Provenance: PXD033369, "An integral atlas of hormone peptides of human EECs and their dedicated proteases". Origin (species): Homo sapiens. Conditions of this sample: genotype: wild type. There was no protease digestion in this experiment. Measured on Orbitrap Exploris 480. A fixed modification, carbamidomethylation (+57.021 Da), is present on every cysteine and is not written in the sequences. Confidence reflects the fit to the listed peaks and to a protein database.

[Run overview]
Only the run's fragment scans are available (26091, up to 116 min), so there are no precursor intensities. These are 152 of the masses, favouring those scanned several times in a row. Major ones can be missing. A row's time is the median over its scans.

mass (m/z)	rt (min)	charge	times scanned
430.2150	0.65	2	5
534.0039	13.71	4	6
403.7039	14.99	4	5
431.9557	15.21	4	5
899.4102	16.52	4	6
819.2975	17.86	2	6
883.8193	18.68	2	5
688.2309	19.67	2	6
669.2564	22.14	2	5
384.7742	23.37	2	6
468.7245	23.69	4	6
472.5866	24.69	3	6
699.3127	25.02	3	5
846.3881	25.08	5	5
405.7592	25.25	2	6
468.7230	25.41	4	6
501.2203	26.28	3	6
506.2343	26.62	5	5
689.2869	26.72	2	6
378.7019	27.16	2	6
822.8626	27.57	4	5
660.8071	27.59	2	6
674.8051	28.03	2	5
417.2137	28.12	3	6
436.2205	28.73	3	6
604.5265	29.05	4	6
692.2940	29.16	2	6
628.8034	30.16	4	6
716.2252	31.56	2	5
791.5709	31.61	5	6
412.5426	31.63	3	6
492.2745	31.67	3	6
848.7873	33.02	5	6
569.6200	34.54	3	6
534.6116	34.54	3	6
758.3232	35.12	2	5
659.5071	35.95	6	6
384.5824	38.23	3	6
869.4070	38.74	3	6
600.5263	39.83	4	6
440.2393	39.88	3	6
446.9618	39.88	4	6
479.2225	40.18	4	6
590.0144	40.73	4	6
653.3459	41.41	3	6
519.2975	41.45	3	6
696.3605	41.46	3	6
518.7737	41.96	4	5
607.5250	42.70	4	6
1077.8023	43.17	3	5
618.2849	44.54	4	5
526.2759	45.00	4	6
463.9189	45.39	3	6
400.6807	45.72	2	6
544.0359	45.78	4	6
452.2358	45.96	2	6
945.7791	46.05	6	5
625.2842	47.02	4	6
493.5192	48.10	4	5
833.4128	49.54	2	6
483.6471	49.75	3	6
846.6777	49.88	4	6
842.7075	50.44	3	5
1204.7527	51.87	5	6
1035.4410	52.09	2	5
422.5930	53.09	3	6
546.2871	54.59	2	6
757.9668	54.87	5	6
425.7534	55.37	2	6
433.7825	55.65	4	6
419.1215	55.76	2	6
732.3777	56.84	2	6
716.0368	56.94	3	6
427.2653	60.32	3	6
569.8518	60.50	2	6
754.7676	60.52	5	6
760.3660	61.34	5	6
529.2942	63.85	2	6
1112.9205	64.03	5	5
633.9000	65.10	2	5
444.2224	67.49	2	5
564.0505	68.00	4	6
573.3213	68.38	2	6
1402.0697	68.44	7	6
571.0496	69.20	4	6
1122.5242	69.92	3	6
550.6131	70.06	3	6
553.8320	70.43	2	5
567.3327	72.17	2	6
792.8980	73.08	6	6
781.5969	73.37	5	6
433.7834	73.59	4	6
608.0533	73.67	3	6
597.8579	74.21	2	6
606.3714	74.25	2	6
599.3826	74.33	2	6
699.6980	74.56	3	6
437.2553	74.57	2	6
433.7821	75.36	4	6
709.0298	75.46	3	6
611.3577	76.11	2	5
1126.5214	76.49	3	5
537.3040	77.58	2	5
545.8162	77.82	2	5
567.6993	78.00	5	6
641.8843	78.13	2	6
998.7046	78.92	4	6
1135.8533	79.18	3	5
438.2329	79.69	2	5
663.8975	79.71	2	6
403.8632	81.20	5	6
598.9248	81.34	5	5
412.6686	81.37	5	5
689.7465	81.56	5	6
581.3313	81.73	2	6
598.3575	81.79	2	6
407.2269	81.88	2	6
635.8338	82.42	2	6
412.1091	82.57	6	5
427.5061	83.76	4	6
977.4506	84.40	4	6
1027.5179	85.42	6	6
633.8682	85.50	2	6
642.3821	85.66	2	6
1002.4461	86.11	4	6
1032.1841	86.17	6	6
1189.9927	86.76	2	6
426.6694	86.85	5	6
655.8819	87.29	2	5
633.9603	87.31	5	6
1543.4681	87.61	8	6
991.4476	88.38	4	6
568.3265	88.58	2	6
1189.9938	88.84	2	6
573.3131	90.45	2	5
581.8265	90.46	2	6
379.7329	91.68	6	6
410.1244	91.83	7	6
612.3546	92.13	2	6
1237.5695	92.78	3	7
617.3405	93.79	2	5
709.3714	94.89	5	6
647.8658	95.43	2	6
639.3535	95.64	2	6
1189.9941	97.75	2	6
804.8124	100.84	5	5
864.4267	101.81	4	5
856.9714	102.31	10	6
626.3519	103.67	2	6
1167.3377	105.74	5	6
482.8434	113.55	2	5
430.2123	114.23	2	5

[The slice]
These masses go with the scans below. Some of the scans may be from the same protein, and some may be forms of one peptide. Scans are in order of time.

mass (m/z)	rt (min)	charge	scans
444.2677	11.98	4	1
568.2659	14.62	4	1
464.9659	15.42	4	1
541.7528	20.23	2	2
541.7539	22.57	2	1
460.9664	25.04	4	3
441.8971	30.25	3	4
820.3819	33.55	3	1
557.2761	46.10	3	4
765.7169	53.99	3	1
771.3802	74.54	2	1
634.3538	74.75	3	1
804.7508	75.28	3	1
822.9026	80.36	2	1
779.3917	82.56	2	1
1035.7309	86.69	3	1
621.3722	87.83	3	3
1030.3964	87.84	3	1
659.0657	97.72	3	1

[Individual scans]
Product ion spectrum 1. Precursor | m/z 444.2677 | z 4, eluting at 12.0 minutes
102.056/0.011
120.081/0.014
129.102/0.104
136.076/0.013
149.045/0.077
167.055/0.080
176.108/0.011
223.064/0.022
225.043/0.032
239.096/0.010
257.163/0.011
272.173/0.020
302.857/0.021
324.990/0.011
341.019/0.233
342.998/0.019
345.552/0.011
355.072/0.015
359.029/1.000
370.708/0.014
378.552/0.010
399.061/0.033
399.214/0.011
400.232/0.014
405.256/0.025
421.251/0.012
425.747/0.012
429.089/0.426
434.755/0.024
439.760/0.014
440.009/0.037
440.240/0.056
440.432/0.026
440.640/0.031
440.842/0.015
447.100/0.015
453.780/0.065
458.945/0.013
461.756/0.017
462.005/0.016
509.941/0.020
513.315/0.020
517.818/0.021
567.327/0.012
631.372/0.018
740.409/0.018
Ions assigned: 272.173 = y_2 +PR; 400.232 = y_3 +Q; 513.315 = y_4 +L; 257.163 = y_4^2; 405.256 = y_7^2 +PAK; 453.780 = y_8^2 +P; 302.857 = y_8^3; 345.552 = y_9^3 +K; 740.409 = b_6; 370.708 = b_6^2; 434.755 = b_7^2 +K; 567.327 = b_10^2 +PPA; 378.552 = b_10^3; 631.372 = b_11^2 +K; 421.251 = b_11^3; 458.945 = b_12^3 +L; 425.747 = b_7-18^2; 439.760 = p-18^4; 440.009 = p-17^4; 102.056 = E immonium
Top hit: [Gln->pyro-Glu]-QRKESKKPPAKLQPR
Est. probability: 90%

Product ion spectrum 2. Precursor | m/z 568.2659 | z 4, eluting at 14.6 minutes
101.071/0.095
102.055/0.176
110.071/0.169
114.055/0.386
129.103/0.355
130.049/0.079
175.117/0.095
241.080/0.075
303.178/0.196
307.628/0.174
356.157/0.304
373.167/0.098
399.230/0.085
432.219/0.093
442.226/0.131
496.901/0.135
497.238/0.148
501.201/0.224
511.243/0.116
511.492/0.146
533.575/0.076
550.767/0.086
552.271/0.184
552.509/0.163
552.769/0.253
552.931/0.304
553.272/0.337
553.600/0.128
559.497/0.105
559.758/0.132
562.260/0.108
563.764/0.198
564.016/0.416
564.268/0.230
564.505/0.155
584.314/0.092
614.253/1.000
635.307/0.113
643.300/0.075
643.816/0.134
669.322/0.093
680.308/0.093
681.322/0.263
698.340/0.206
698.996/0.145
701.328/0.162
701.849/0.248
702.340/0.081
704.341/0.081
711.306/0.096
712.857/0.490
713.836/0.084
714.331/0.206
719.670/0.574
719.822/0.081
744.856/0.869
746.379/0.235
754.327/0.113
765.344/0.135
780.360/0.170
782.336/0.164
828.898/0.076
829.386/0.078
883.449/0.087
Ions assigned: 175.117 = y_1 +R; 303.178 = y_2 +Q; 432.219 = y_3 +E; 746.379 = y_5 +WK; 883.449 = y_6 +H; 442.226 = y_6^2; 643.816 = y_9^2 +QM[Oxidation]K; 701.328 = y_10^2 +D; 744.856 = y_11^2 +S; 496.901 = y_11^3; 780.360 = y_12^2 +A; 828.898 = y_13^2 +P; 552.931 = y_13^3; 643.300 = y_15^3 +RD; 681.322 = y_16^3 +N; 511.243 = y_16^4; 719.670 = y_17^3 +D; 114.055 = b_1 +[Acetyl]-A; 614.253 = b_5; 307.628 = b_5^2; 711.306 = b_6 +P; 356.157 = b_6^2; 782.336 = b_7 +A; 635.307 = y_9-17^2; 754.327 = b_13-17^2; 563.764 = p-18^4; 564.016 = p-17^4; 501.201 = internal DNRD; 101.071 = Q immonium; 102.055 = E immonium; 110.071 = H immonium; 497.238 = y_11^3+i; 511.492 = y_16^4+i; 564.268 = p-17^4+i
Top hit: [Acetyl]-ADNRDPASDQM[Oxidation]KHWKEQR
Est. probability: 99%

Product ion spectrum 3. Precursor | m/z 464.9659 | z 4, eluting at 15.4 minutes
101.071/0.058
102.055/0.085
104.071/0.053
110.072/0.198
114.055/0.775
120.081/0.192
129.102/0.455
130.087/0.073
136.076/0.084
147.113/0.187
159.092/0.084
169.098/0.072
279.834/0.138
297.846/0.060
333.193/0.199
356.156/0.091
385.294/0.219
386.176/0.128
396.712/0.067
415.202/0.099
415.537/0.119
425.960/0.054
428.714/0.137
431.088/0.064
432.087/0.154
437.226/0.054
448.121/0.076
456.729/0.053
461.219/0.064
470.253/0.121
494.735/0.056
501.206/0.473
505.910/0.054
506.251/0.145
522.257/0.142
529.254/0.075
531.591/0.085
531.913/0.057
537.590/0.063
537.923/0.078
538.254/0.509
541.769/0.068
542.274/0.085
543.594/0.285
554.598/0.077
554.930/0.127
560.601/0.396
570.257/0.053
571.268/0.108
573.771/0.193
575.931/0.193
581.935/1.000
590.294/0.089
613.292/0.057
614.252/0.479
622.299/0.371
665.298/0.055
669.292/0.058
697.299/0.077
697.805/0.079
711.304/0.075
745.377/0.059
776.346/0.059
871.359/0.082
Against scan 2, this peptide measures about 413.20 Da lighter. The peaks in common include scan 2's b_1, b_5, b_6 and b_6^2. Moved by the same mass, divided by the ion's charge: scan 2's y_6 to 470.253 (y_3 here), y_9^2 to 437.226 (y_6^2 here), y_10^2 to 494.735 (y_7^2 here), y_11^2 to 538.254 (y_8^2 here), y_12^2 to 573.771 (y_9^2 here).
Ions assigned: 147.113 = y_1 +K; 333.193 = y_2 +W; 470.253 = y_3 +H; 745.377 = y_5 +M[Oxidation]K; 437.226 = y_6^2 +Q; 494.735 = y_7^2 +D; 538.254 = y_8^2 +S; 573.771 = y_9^2 +A; 622.299 = y_10^2 +P; 415.202 = y_10^3; 543.594 = y_13^3 +NRD; 581.935 = y_14^3 +D; 114.055 = b_1 +[Acetyl]-A; 614.252 = b_5; 711.304 = b_6 +P; 356.156 = b_6^2; 129.102 = y_1-18; 130.087 = y_1-17; 428.714 = y_6-17^2; 506.251 = y_8-64^2; 529.254 = y_8-18^2; 613.292 = y_10-18^2; 169.098 = internal PA; 386.176 = internal DNR; 501.206 = internal DNRD; 101.071 = Q immonium; 110.072 = H immonium; 159.092 = W immonium; 415.537 = y_10^3+i
Top hit: [Acetyl]-ADNRDPASDQM[Oxidation]KHWK
Est. probability: 99%

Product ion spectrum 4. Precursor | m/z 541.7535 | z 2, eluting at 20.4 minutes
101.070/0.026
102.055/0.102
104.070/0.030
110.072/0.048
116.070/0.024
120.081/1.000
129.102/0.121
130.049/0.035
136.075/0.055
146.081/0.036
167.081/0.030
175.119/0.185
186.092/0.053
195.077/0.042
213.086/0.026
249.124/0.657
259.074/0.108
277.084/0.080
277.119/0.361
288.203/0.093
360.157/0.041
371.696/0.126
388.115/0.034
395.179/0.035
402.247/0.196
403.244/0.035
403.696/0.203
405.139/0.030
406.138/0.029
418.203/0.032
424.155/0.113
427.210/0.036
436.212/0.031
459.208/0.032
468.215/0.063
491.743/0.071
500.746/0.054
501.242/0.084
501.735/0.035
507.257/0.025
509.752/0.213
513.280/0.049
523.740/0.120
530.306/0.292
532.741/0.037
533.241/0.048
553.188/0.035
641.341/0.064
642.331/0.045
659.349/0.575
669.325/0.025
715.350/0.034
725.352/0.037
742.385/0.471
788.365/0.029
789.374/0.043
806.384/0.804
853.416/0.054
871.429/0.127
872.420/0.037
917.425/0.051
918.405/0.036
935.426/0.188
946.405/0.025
Ions assigned: 175.119 = y_1 +R; 288.203 = y_2 +L; 402.247 = y_3 +N; 530.306 = y_4 +Q; 659.349 = y_5 +E; 806.384 = y_6 +M[Oxidation]; 403.696 = y_6^2; 935.426 = y_7 +E; 468.215 = y_7^2; 277.119 = b_2 +FE; 424.155 = b_3 +M[Oxidation]; 513.280 = y_4-17; 641.341 = y_5-18; 742.385 = y_6-64; 371.696 = y_6-64^2; 395.179 = y_6-17^2; 871.429 = y_7-64; 917.425 = y_7-18; 918.405 = y_7-17; 459.208 = y_7-18^2; 360.157 = b_3-64; 249.124 = a_2; 509.752 = p-64^2; 532.741 = p-18^2; 533.241 = p-17^2; 259.074 = internal EM[Oxidation]-18; 277.084 = internal EM[Oxidation]; 101.070 = Q immonium; 102.055 = E immonium; 120.081 = F immonium
Top hit: FEM[Oxidation]EQNLR
Est. probability: 99%

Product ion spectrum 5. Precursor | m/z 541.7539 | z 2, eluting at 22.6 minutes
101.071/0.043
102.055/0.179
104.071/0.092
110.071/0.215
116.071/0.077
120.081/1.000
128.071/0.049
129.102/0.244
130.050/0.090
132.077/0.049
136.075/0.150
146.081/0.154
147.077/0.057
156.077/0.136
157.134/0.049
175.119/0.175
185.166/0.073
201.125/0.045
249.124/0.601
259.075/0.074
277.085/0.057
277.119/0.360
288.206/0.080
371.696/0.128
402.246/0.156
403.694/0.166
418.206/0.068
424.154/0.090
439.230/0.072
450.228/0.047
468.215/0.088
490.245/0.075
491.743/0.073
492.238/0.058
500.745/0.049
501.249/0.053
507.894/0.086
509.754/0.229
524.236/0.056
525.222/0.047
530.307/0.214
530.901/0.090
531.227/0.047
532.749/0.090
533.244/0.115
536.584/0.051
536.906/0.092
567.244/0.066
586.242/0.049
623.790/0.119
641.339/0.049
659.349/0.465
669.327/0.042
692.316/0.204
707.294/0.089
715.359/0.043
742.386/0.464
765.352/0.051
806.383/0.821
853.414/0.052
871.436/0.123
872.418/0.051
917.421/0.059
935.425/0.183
The same precursor as scan 4, but 2 min later. The peaks in common include that scan's y_2, y_3, y_4, y_5, y_6, y_6^2, y_7 and y_7^2.
Ions assigned: 175.119 = y_1 +R; 288.206 = y_2 +L; 402.246 = y_3 +N; 530.307 = y_4 +Q; 659.349 = y_5 +E; 806.383 = y_6 +M[Oxidation]; 403.694 = y_6^2; 935.425 = y_7 +E; 468.215 = y_7^2; 277.119 = b_2 +FE; 424.154 = b_3 +M[Oxidation]; 641.339 = y_5-18; 742.386 = y_6-64; 371.696 = y_6-64^2; 917.421 = y_7-18; 249.124 = a_2; 509.754 = p-64^2; 532.749 = p-18^2; 259.075 = internal EM[Oxidation]-18; 277.085 = internal EM[Oxidation]; 101.071 = Q immonium; 102.055 = E immonium; 120.081 = F immonium
Top hit: FEM[Oxidation]EQNLR
Est. probability: 99%

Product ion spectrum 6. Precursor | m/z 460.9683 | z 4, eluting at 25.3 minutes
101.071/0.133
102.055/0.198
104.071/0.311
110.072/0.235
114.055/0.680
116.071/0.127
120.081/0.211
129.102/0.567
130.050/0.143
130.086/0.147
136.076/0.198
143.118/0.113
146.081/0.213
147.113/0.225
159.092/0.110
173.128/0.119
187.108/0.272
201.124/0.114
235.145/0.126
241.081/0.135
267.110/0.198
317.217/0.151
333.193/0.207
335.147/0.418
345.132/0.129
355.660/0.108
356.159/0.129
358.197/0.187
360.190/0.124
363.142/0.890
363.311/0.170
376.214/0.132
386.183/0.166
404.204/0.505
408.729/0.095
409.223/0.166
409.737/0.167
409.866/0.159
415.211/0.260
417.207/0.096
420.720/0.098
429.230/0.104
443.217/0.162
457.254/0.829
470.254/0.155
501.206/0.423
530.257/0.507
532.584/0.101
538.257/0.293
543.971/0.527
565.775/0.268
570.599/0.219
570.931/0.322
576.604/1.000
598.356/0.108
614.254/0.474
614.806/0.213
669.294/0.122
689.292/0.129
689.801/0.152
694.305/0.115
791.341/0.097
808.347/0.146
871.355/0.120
Relative to scan 3, this peptide measures about 15.99 Da lighter. Shared peaks include that scan's b_1, b_5, b_6^2, y_1, y_2 and y_3. Moved by the same mass, divided by the ion's charge: that scan's y_6^2 to 429.230, y_8^2 to 530.257, y_9^2 to 565.775, y_10^3 to 409.866, y_13^3 to 538.257.
Ions assigned: 147.113 = y_1 +K; 333.193 = y_2 +W; 470.254 = y_3 +H; 429.230 = y_6^2 +QMK; 530.257 = y_8^2 +SD; 565.775 = y_9^2 +A; 409.866 = y_10^3 +P; 538.257 = y_13^3 +NRD; 576.604 = y_14^3 +D; 114.055 = b_1 +[Acetyl]-A; 614.254 = b_5; 356.159 = b_6^2 +P; 129.102 = y_1-18; 130.086 = y_1-17; 501.206 = internal DNRD; 101.071 = Q immonium; 110.072 = H immonium; 159.092 = W immonium
Top hit: [Acetyl]-ADNRDPASDQMKHWK
Est. probability: 99%

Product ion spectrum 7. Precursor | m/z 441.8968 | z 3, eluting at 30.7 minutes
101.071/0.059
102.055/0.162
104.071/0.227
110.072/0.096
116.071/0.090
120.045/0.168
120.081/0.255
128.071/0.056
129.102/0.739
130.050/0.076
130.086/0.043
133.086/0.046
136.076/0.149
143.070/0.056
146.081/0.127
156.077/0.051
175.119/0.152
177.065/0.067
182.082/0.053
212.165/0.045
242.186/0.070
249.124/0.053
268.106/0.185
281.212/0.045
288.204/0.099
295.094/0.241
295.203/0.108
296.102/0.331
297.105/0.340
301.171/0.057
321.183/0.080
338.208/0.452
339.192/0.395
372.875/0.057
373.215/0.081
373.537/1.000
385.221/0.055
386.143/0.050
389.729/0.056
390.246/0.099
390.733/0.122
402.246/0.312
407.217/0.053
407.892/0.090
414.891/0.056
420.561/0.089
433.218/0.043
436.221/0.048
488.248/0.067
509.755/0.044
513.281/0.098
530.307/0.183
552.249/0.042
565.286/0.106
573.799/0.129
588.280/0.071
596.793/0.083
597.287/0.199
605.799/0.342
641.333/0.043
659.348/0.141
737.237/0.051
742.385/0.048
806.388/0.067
Against scan 5, this peptide measures about 241.18 Da heavier. Recurring here: scan 5's y_1, y_2, y_3, y_4, y_5 and y_6.
Ions assigned: 175.119 = y_1 +R; 288.204 = y_2 +L; 402.246 = y_3 +N; 530.307 = y_4 +Q; 659.348 = y_5 +E; 806.388 = y_6 +M[Oxidation]; 605.799 = y_9^2 +KFE; 242.186 = b_2 +IK; 385.221 = y_3-17; 513.281 = y_4-17; 641.333 = y_5-18; 742.385 = y_6-64; 573.799 = y_9-64^2; 596.793 = y_9-18^2; 597.287 = y_9-17^2; 420.561 = p-64^3; 436.221 = p-17^3; 552.249 = internal KFEM[Oxidation]; 101.071 = Q immonium; 102.055 = E immonium; 120.081 = F immonium
Top hit: IKFEM[Oxidation]EQNLR
Est. probability: 99%

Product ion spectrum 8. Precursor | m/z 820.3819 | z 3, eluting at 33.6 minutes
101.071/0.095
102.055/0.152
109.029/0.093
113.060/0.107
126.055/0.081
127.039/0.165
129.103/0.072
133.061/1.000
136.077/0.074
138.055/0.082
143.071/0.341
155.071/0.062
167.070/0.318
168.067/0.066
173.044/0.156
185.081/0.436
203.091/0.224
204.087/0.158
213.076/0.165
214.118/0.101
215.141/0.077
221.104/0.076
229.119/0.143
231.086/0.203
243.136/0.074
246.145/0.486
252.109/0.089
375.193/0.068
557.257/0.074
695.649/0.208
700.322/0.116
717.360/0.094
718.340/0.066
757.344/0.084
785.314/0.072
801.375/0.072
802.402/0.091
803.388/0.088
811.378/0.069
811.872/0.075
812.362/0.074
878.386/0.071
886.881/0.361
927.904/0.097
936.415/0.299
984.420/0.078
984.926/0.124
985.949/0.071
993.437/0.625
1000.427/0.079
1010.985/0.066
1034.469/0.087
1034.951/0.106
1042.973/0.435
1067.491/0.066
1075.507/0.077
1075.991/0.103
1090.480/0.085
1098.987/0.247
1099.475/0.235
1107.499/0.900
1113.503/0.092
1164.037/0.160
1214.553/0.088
Ions assigned: 133.061 = y_1 +N; 246.145 = y_2 +I; 375.193 = y_3 +E; 802.402 = y_7; 252.109 = b_2 +NH; 1000.427 = b_8; 1113.503 = b_9 +L; 557.257 = b_9^2; 1214.553 = b_10 +T; 700.322 = b_12^2 +GQ; 757.344 = b_13^2 +N; 886.881 = b_16^2 +SGD; 936.415 = b_17^2 +V; 993.437 = b_18^2 +N; 1042.973 = b_19^2 +V; 1107.499 = b_20^2 +E; 1164.037 = b_21^2 +I; 229.119 = y_2-17; 927.904 = b_17-17^2; 984.420 = b_18-18^2; 984.926 = b_18-17^2; 1034.469 = b_19-17^2; 1098.987 = b_20-17^2; 214.118 = internal VN; 215.141 = internal LT; 243.136 = internal EI; 101.071 = Q immonium; 102.055 = E immonium
Top hit: NHKEEM[Oxidation]SQLTGQNSGDVNVEIN
Est. probability: 99%

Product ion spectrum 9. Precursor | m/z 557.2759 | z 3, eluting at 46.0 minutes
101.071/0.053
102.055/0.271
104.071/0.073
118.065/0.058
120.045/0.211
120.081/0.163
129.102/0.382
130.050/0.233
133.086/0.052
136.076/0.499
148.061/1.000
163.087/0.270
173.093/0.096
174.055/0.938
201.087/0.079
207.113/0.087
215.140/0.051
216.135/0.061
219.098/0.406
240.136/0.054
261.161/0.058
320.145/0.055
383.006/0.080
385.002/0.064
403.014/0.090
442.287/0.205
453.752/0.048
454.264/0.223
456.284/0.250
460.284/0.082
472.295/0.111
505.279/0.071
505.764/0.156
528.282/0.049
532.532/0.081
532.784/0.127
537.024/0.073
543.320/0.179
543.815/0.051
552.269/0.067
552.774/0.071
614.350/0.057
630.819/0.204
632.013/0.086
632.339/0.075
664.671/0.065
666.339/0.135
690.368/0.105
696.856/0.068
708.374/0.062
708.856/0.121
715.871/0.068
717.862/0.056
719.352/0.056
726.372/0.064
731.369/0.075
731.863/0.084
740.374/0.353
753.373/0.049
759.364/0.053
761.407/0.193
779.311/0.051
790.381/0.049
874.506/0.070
Ions assigned: 148.061 = y_1 +E; 219.098 = y_2 +A; 320.145 = y_3 +T; 690.368 = y_7; 173.093 = b_2 +TA; 130.050 = y_1-18; 201.087 = y_2-18; 102.055 = E immonium
Top hit: TASASASTTTTVTAVTAE
Est. probability: 90%

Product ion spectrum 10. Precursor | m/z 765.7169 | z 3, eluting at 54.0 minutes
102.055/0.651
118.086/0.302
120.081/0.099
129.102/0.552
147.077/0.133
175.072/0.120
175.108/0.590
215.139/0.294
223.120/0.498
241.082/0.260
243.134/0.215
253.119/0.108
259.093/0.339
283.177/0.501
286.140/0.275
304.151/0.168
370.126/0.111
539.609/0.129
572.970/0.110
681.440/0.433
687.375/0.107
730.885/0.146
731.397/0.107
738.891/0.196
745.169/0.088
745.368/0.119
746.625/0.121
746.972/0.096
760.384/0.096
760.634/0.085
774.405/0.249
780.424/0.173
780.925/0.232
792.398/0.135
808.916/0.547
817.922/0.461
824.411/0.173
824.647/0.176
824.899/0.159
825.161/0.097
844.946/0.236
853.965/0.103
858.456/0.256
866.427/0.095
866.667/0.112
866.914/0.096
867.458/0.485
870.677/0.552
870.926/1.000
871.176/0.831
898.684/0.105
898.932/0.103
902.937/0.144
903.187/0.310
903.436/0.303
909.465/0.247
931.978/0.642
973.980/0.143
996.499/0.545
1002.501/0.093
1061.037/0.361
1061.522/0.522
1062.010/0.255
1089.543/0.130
Ions assigned: 118.086 = y_1 +V; 175.108 = y_2 +G; 304.151 = y_3 +E; 175.072 = b_2 +SS; 738.891 = b_15^2; 774.405 = b_16^2 +A; 817.922 = b_17^2 +S; 867.458 = b_18^2 +V; 931.978 = b_19^2 +E; 996.499 = b_20^2 +E; 1089.543 = b_22^2 +EG; 286.140 = y_3-18; 808.916 = b_17-18^2; 858.456 = b_18-18^2; 147.077 = a_2; 283.177 = internal PGK; 102.055 = E immonium
Top hit: SSPGKPPRLVGGPMDASVEEEGV
Est. probability: 90%

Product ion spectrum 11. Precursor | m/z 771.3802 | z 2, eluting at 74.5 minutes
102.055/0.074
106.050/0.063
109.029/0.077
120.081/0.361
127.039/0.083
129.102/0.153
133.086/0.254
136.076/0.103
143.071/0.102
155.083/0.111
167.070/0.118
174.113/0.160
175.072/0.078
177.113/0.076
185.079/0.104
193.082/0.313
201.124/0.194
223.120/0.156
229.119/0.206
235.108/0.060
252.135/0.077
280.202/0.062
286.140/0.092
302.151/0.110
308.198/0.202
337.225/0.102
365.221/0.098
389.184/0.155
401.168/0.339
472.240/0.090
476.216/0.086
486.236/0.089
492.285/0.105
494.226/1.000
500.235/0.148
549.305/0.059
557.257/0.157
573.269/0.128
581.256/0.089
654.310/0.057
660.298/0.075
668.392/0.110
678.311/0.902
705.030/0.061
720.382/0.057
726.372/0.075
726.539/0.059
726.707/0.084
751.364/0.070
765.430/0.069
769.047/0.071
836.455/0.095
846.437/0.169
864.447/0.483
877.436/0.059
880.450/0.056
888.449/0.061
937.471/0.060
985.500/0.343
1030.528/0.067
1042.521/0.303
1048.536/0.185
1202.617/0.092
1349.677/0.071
Ions assigned: 106.050 = y_1 +S; 193.082 = y_2 +S; 494.226 = y_5 +PGF; 581.256 = y_6 +S; 678.311 = y_7 +P; 888.449 = y_9 +PI; 985.500 = y_10 +P; 1042.521 = y_11 +G; 229.119 = b_2 +DL; 286.140 = b_3 +G; 401.168 = b_4 +D; 500.235 = b_5 +V; 557.257 = b_6 +G; 654.310 = b_7 +P; 751.364 = b_8 +P; 864.447 = b_9 +I; 1048.536 = b_11 +PS; 1202.617 = b_13 +PG; 1349.677 = b_14 +F; 175.072 = y_2-18; 476.216 = y_5-18; 660.298 = y_7-18; 846.437 = b_9-18; 1030.528 = b_11-18; 201.124 = a_2; 472.240 = a_5; 836.455 = a_9; 155.083 = internal GP; 235.108 = internal FS; 252.135 = internal GPP; 302.151 = internal PGF; 308.198 = internal PPI; 365.221 = internal GPPI; 389.184 = internal SPGF; 486.236 = internal PSPGF; 492.285 = internal PPIPS; 549.305 = internal PIPSPG; 573.269 = internal PSPGFS; 120.081 = F immonium
Top hit: DLGDVGPPIPSPGFSS
Est. probability: 99%

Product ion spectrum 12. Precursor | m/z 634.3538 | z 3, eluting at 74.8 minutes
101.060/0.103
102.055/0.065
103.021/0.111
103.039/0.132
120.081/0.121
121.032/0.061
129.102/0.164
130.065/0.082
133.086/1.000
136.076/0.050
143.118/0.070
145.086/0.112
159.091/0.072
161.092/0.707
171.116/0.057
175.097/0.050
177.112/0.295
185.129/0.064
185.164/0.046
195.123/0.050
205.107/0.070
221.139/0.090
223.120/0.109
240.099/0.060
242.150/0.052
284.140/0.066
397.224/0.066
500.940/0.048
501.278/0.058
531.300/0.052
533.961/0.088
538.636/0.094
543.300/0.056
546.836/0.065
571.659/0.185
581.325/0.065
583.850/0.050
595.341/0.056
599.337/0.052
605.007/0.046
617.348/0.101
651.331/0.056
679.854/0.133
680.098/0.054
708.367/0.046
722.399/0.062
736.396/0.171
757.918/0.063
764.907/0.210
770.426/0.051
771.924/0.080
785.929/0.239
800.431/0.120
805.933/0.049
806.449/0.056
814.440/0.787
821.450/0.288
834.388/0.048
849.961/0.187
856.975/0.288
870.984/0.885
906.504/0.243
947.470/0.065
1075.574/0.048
Ions assigned: 161.092 = y_2 +AA; 240.099 = b_2 +[Gln->pyro-Glu]-QQ; 834.388 = b_7; 947.470 = b_8 +L; 1075.574 = b_9 +K; 679.854 = b_11^2 +PW; 736.396 = b_12^2 +L; 785.929 = b_13^2 +V; 814.440 = b_14^2 +G; 870.984 = b_15^2 +L; 906.504 = b_16^2 +A; 805.933 = b_14-17^2; 242.150 = internal GLA; 397.224 = internal PWL; 102.055 = E immonium; 159.091 = W immonium
Top hit: [Gln->pyro-Glu]-QQATEHRLKPWLVGLAA
Est. probability: 99%

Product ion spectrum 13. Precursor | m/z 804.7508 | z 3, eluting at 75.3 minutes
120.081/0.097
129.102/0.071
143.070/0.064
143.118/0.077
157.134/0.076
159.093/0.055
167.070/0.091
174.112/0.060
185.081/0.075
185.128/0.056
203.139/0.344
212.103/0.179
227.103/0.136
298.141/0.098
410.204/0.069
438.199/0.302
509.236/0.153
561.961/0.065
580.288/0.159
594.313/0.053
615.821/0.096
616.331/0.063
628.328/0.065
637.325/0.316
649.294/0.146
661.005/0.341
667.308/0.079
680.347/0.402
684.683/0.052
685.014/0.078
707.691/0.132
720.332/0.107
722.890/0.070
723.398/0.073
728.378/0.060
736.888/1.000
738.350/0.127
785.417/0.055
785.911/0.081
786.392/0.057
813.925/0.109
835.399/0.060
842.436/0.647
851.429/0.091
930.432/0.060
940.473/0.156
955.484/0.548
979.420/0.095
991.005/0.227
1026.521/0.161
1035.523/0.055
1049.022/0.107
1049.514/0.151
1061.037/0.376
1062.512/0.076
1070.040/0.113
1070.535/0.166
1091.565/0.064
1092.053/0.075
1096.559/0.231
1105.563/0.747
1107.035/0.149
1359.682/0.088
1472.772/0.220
Ions assigned: 203.139 = y_2 +IA; 786.392 = y_9; 940.473 = y_11 +PG; 615.821 = b_10^2; 1359.682 = b_11 +E; 680.347 = b_11^2; 1472.772 = b_12 +I; 736.888 = b_12^2; 785.417 = b_13^2 +P; 813.925 = b_14^2 +G; 842.436 = b_15^2 +G; 955.484 = b_17^2 +PE; 991.005 = b_18^2 +A; 1026.521 = b_19^2 +A; 1070.040 = b_20^2 +S; 1105.563 = b_21^2 +A; 185.128 = y_2-18; 728.378 = b_12-17^2; 1061.037 = b_20-18^2; 1096.559 = b_21-18^2; 212.103 = internal PGG; 227.103 = internal PE; 298.141 = internal PEA; 438.199 = internal PGGPE; 509.236 = internal PGGPEA; 120.081 = F immonium; 159.093 = W immonium; 785.911 = b_13^2+i; 1070.535 = b_20^2+i
Top hit: KRQFVNEWAAEIPGGPEAASAIA
Est. probability: 99%

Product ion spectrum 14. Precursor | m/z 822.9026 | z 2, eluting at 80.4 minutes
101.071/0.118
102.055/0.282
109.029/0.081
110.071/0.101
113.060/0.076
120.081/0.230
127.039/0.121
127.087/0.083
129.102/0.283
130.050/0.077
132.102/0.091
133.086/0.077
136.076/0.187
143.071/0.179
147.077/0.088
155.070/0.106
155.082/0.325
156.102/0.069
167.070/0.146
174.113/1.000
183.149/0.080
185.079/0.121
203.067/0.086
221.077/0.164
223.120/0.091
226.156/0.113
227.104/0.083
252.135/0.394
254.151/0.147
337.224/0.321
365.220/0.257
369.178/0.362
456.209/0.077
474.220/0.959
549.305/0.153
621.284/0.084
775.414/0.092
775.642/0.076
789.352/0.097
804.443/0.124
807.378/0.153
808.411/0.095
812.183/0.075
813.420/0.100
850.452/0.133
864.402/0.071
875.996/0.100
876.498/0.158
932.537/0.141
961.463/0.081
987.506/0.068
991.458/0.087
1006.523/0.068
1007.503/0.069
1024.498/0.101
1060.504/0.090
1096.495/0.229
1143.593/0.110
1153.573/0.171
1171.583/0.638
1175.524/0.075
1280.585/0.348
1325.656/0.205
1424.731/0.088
Ions assigned: 221.077 = y_2 +DS; 474.220 = y_5 +PGV; 621.284 = y_6 +F; 1096.495 = y_11; 1280.585 = y_13 +PS; 155.082 = b_2 +GP; 252.135 = b_3 +P; 365.220 = b_4 +I; 549.305 = b_6 +PS; 850.452 = b_9 +PGF; 1171.583 = b_12 +SSF; 1325.656 = b_14 +PG; 1424.731 = b_15 +V; 203.067 = y_2-18; 456.209 = y_5-18; 1153.573 = b_12-18; 127.087 = a_2; 337.224 = a_4; 1143.593 = a_12; 254.151 = internal PGV; 369.178 = internal PGVD; 120.081 = F immonium
Top hit: GPPIPSPGFSSFPGVDS
Est. probability: 99%

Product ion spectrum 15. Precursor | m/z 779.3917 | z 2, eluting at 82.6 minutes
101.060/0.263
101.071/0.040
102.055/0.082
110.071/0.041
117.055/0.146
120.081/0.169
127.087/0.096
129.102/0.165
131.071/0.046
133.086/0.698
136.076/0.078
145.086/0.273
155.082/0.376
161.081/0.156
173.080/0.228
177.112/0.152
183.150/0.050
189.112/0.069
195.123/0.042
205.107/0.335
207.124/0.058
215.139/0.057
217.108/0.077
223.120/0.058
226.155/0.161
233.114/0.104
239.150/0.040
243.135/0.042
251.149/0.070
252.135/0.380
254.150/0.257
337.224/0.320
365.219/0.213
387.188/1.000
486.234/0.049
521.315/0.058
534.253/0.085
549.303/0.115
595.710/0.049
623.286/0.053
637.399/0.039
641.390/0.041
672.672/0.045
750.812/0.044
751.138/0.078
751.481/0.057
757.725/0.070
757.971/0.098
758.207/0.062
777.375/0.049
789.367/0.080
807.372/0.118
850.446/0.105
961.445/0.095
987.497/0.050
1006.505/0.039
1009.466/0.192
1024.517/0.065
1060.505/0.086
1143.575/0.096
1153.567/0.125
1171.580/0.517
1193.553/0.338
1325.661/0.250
Compared with scan 14, this peptide measures about 87.02 Da lighter. Recurring here: that scan's b_2, b_3, b_4, b_6, b_9, b_12 and b_14. Moved by the same mass: that scan's y_5 to 387.188 (y_4 here), y_6 to 534.253 (y_5 here), y_11 to 1009.466 (y_10 here), y_13 to 1193.553 (y_12 here).
Ions assigned: 233.114 = y_2 +VD; 387.188 = y_4 +PG; 534.253 = y_5 +F; 1009.466 = y_10; 1193.553 = y_12 +PS; 155.082 = b_2 +GP; 252.135 = b_3 +P; 365.219 = b_4 +I; 549.303 = b_6 +PS; 850.446 = b_9 +PGF; 1024.517 = b_11 +SS; 1171.580 = b_12 +F; 1325.661 = b_14 +PG; 1006.505 = b_11-18; 1153.567 = b_12-18; 127.087 = a_2; 337.224 = a_4; 254.150 = internal PGV; 486.234 = internal PSPGF; 623.286 = internal PGFSSF; 120.081 = F immonium
Top hit: GPPIPSPGFSSFPGVD
Est. probability: 90%

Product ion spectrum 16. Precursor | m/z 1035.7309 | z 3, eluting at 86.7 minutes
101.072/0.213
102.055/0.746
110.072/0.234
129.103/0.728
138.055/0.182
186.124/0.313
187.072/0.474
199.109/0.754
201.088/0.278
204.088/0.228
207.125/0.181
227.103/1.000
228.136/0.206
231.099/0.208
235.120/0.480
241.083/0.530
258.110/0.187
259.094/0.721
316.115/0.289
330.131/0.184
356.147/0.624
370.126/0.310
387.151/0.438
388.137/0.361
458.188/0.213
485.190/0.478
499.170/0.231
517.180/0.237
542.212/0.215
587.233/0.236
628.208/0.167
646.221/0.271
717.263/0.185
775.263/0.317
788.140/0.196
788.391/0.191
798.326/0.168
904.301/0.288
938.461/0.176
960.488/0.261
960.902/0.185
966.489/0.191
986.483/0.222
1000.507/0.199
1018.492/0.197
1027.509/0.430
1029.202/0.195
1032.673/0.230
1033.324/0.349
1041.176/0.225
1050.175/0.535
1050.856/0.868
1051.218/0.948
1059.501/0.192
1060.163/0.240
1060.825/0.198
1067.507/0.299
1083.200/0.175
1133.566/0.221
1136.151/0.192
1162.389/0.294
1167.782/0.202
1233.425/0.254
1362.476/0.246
Ions assigned: 259.094 = b_2 +EE; 388.137 = b_3 +E; 517.180 = b_4 +E; 646.221 = b_5 +E; 775.263 = b_6 +E; 904.301 = b_7 +E; 1162.389 = b_9 +EE; 241.083 = b_2-18; 370.126 = b_3-18; 499.170 = b_4-18; 628.208 = b_5-18; 102.055 = a_1; 231.099 = a_2; 101.072 = Q immonium
Top hit: EEEEEEEEEEEDQDM[Oxidation]DADDRVVVEY
Est. probability: 65%
Other contenders: EEEEEEEEENEDHQM[Oxidation]NCHNTRIMQ, 20%
Another sequence also explains some of the peaks.

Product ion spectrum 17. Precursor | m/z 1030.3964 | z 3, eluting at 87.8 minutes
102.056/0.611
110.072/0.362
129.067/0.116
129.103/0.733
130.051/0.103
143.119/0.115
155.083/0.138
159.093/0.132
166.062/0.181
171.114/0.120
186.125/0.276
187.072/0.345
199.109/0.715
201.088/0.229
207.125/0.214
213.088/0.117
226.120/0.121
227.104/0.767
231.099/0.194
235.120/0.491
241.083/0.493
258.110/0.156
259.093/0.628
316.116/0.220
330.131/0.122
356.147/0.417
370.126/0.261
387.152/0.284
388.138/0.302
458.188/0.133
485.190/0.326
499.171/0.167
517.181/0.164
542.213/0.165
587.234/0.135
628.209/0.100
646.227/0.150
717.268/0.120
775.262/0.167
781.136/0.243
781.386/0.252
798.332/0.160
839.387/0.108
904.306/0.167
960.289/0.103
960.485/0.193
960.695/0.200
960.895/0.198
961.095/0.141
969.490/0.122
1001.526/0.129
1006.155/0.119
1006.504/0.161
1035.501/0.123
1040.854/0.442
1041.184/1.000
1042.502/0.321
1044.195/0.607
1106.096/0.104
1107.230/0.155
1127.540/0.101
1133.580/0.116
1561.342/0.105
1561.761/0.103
Ions assigned: 259.093 = b_2 +EE; 388.138 = b_3 +E; 517.181 = b_4 +E; 646.227 = b_5 +E; 775.262 = b_6 +E; 904.306 = b_7 +E; 241.083 = b_2-18; 370.126 = b_3-18; 499.171 = b_4-18; 628.209 = b_5-18; 102.056 = a_1; 231.099 = a_2
Top hit: EEEEEEEEEEEDQDMDADDRVVVEY
Est. probability: 65%
Other contenders: EEEEEEEEENEDHQMNCHNTRIMQ, 25%
Another sequence also explains some of the peaks.

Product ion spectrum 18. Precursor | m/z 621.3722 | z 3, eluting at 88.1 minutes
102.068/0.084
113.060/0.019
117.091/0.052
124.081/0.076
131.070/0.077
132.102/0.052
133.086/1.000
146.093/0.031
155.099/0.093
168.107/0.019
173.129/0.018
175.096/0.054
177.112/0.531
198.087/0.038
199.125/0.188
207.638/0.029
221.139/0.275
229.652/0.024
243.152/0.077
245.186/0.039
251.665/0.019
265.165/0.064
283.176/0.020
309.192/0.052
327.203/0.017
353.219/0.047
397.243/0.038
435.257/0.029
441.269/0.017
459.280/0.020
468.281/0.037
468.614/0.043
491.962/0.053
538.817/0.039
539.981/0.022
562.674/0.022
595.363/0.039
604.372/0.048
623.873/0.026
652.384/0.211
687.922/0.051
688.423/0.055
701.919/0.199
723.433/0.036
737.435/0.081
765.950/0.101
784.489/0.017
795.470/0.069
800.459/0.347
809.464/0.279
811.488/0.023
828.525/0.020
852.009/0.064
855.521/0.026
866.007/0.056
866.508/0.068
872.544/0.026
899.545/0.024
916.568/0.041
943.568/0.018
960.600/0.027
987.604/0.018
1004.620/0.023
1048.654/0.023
Ions assigned: 132.102 = y_1 +L; 245.186 = y_2 +I; 441.269 = b_4; 221.139 = b_4^2; 538.817 = b_11^2; 595.363 = b_12^2 +I; 623.873 = b_13^2 +G; 652.384 = b_14^2 +G; 701.919 = b_15^2 +V; 737.435 = b_16^2 +A; 765.950 = b_17^2 +G; 809.464 = b_18^2 +S; 866.007 = b_19^2 +I; 800.459 = b_18-18^2; 327.203 = internal IGGV; 866.508 = b_19^2+i
Top hit: GRRAGPVPTAIIGGVAGSIL
Est. probability: 99%

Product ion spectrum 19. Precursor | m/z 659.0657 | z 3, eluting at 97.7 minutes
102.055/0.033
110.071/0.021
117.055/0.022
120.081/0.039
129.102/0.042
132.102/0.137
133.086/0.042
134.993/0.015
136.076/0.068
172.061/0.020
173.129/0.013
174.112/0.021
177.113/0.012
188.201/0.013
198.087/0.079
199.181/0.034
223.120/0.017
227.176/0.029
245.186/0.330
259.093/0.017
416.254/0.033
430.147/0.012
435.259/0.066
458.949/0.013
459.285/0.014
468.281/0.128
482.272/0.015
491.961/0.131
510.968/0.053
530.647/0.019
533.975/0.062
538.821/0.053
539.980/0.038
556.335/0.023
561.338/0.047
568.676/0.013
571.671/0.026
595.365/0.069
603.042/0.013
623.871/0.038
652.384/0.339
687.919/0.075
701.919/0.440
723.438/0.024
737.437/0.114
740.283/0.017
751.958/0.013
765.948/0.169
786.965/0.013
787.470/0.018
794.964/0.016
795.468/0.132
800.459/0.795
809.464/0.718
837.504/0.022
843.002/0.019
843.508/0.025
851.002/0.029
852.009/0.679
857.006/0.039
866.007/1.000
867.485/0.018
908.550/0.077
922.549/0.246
Relative to scan 18, this peptide measures about 113.08 Da heavier. Recurring here: that scan's b_14^2, b_15^2, b_16^2, b_17^2, b_18^2, b_19^2, y_1 and y_2.
Ions assigned: 132.102 = y_1 +L; 245.186 = y_2 +L; 538.821 = b_11^2; 595.365 = b_12^2 +I; 623.871 = b_13^2 +G; 652.384 = b_14^2 +G; 701.919 = b_15^2 +V; 737.437 = b_16^2 +A; 765.948 = b_17^2 +G; 809.464 = b_18^2 +S; 866.007 = b_19^2 +I; 922.549 = b_20^2 +L; 227.176 = y_2-18; 800.459 = b_18-18^2; 857.006 = b_19-18^2
Top hit: GRRAGPVPTAIIGGVAGSILL
Est. probability: 99%

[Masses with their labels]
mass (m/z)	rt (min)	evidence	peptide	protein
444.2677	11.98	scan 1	[Gln->pyro-Glu]-QRKESKKPPAKLQPR	GHRL
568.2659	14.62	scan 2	[Acetyl]-ADNRDPASDQM[Oxidation]KHWKEQR	CAT of Bos taurus, a contaminant
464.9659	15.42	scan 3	[Acetyl]-ADNRDPASDQM[Oxidation]KHWK	CAT of Bos taurus, a contaminant
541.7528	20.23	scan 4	FEM[Oxidation]EQNLR	KRT9 (or a close relative), a contaminant
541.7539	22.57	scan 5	FEM[Oxidation]EQNLR	KRT9 (or a close relative), a contaminant
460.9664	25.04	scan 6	[Acetyl]-ADNRDPASDQMKHWK	CAT of Bos taurus, a contaminant
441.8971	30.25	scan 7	IKFEM[Oxidation]EQNLR	KRT9 (or a close relative), a contaminant
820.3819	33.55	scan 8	NHKEEM[Oxidation]SQLTGQNSGDVNVEIN	KRT9 (or a close relative), a contaminant
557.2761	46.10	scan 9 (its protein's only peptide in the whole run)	TASASASTTTTVTAVTAE	SNAP91 (rests on one peptide)
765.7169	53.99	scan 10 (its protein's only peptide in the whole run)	SSPGKPPRLVGGPMDASVEEEGV	CST3 (rests on one peptide)
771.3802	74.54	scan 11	DLGDVGPPIPSPGFSS	OLFM4
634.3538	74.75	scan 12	[Gln->pyro-Glu]-QQATEHRLKPWLVGLAA	SMIM24
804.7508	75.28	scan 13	KRQFVNEWAAEIPGGPEAASAIA	PCSK1
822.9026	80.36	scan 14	GPPIPSPGFSSFPGVDS	OLFM4
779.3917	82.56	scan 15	GPPIPSPGFSSFPGVD	OLFM4
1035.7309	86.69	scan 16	EEEEEEEEEEEDQDM[Oxidation]DADDRVVVEY (uncertain)	-
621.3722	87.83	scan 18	GRRAGPVPTAIIGGVAGSIL	NECTIN1
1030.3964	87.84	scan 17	EEEEEEEEEEEDQDMDADDRVVVEY (uncertain)	-
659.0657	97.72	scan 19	GRRAGPVPTAIIGGVAGSILL	NECTIN1

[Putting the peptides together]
- Scans 2, 3 and 6: 2 peptides of Catalase (CAT, P00432, Bos taurus), a common contaminant. These scans cover residues 2-19 of its 527 residues.
- Scans 4, 5, 7 and 8: 3 peptides of Keratin, type I cytoskeletal 9 (KRT9, P35527), a common contaminant. These scans cover residues 241-250 and 291-312 of its 623 residues.
- Scans 11, 14 and 15: 3 peptides of Olfactomedin-4 (OLFM4, Q6UX06). These scans cover residues 21-42 of its 510 residues.
- Scans 18 and 19: 2 peptides of Nectin-1 (NECTIN1, Q15223). These scans cover residues 346-366 of its 517 residues.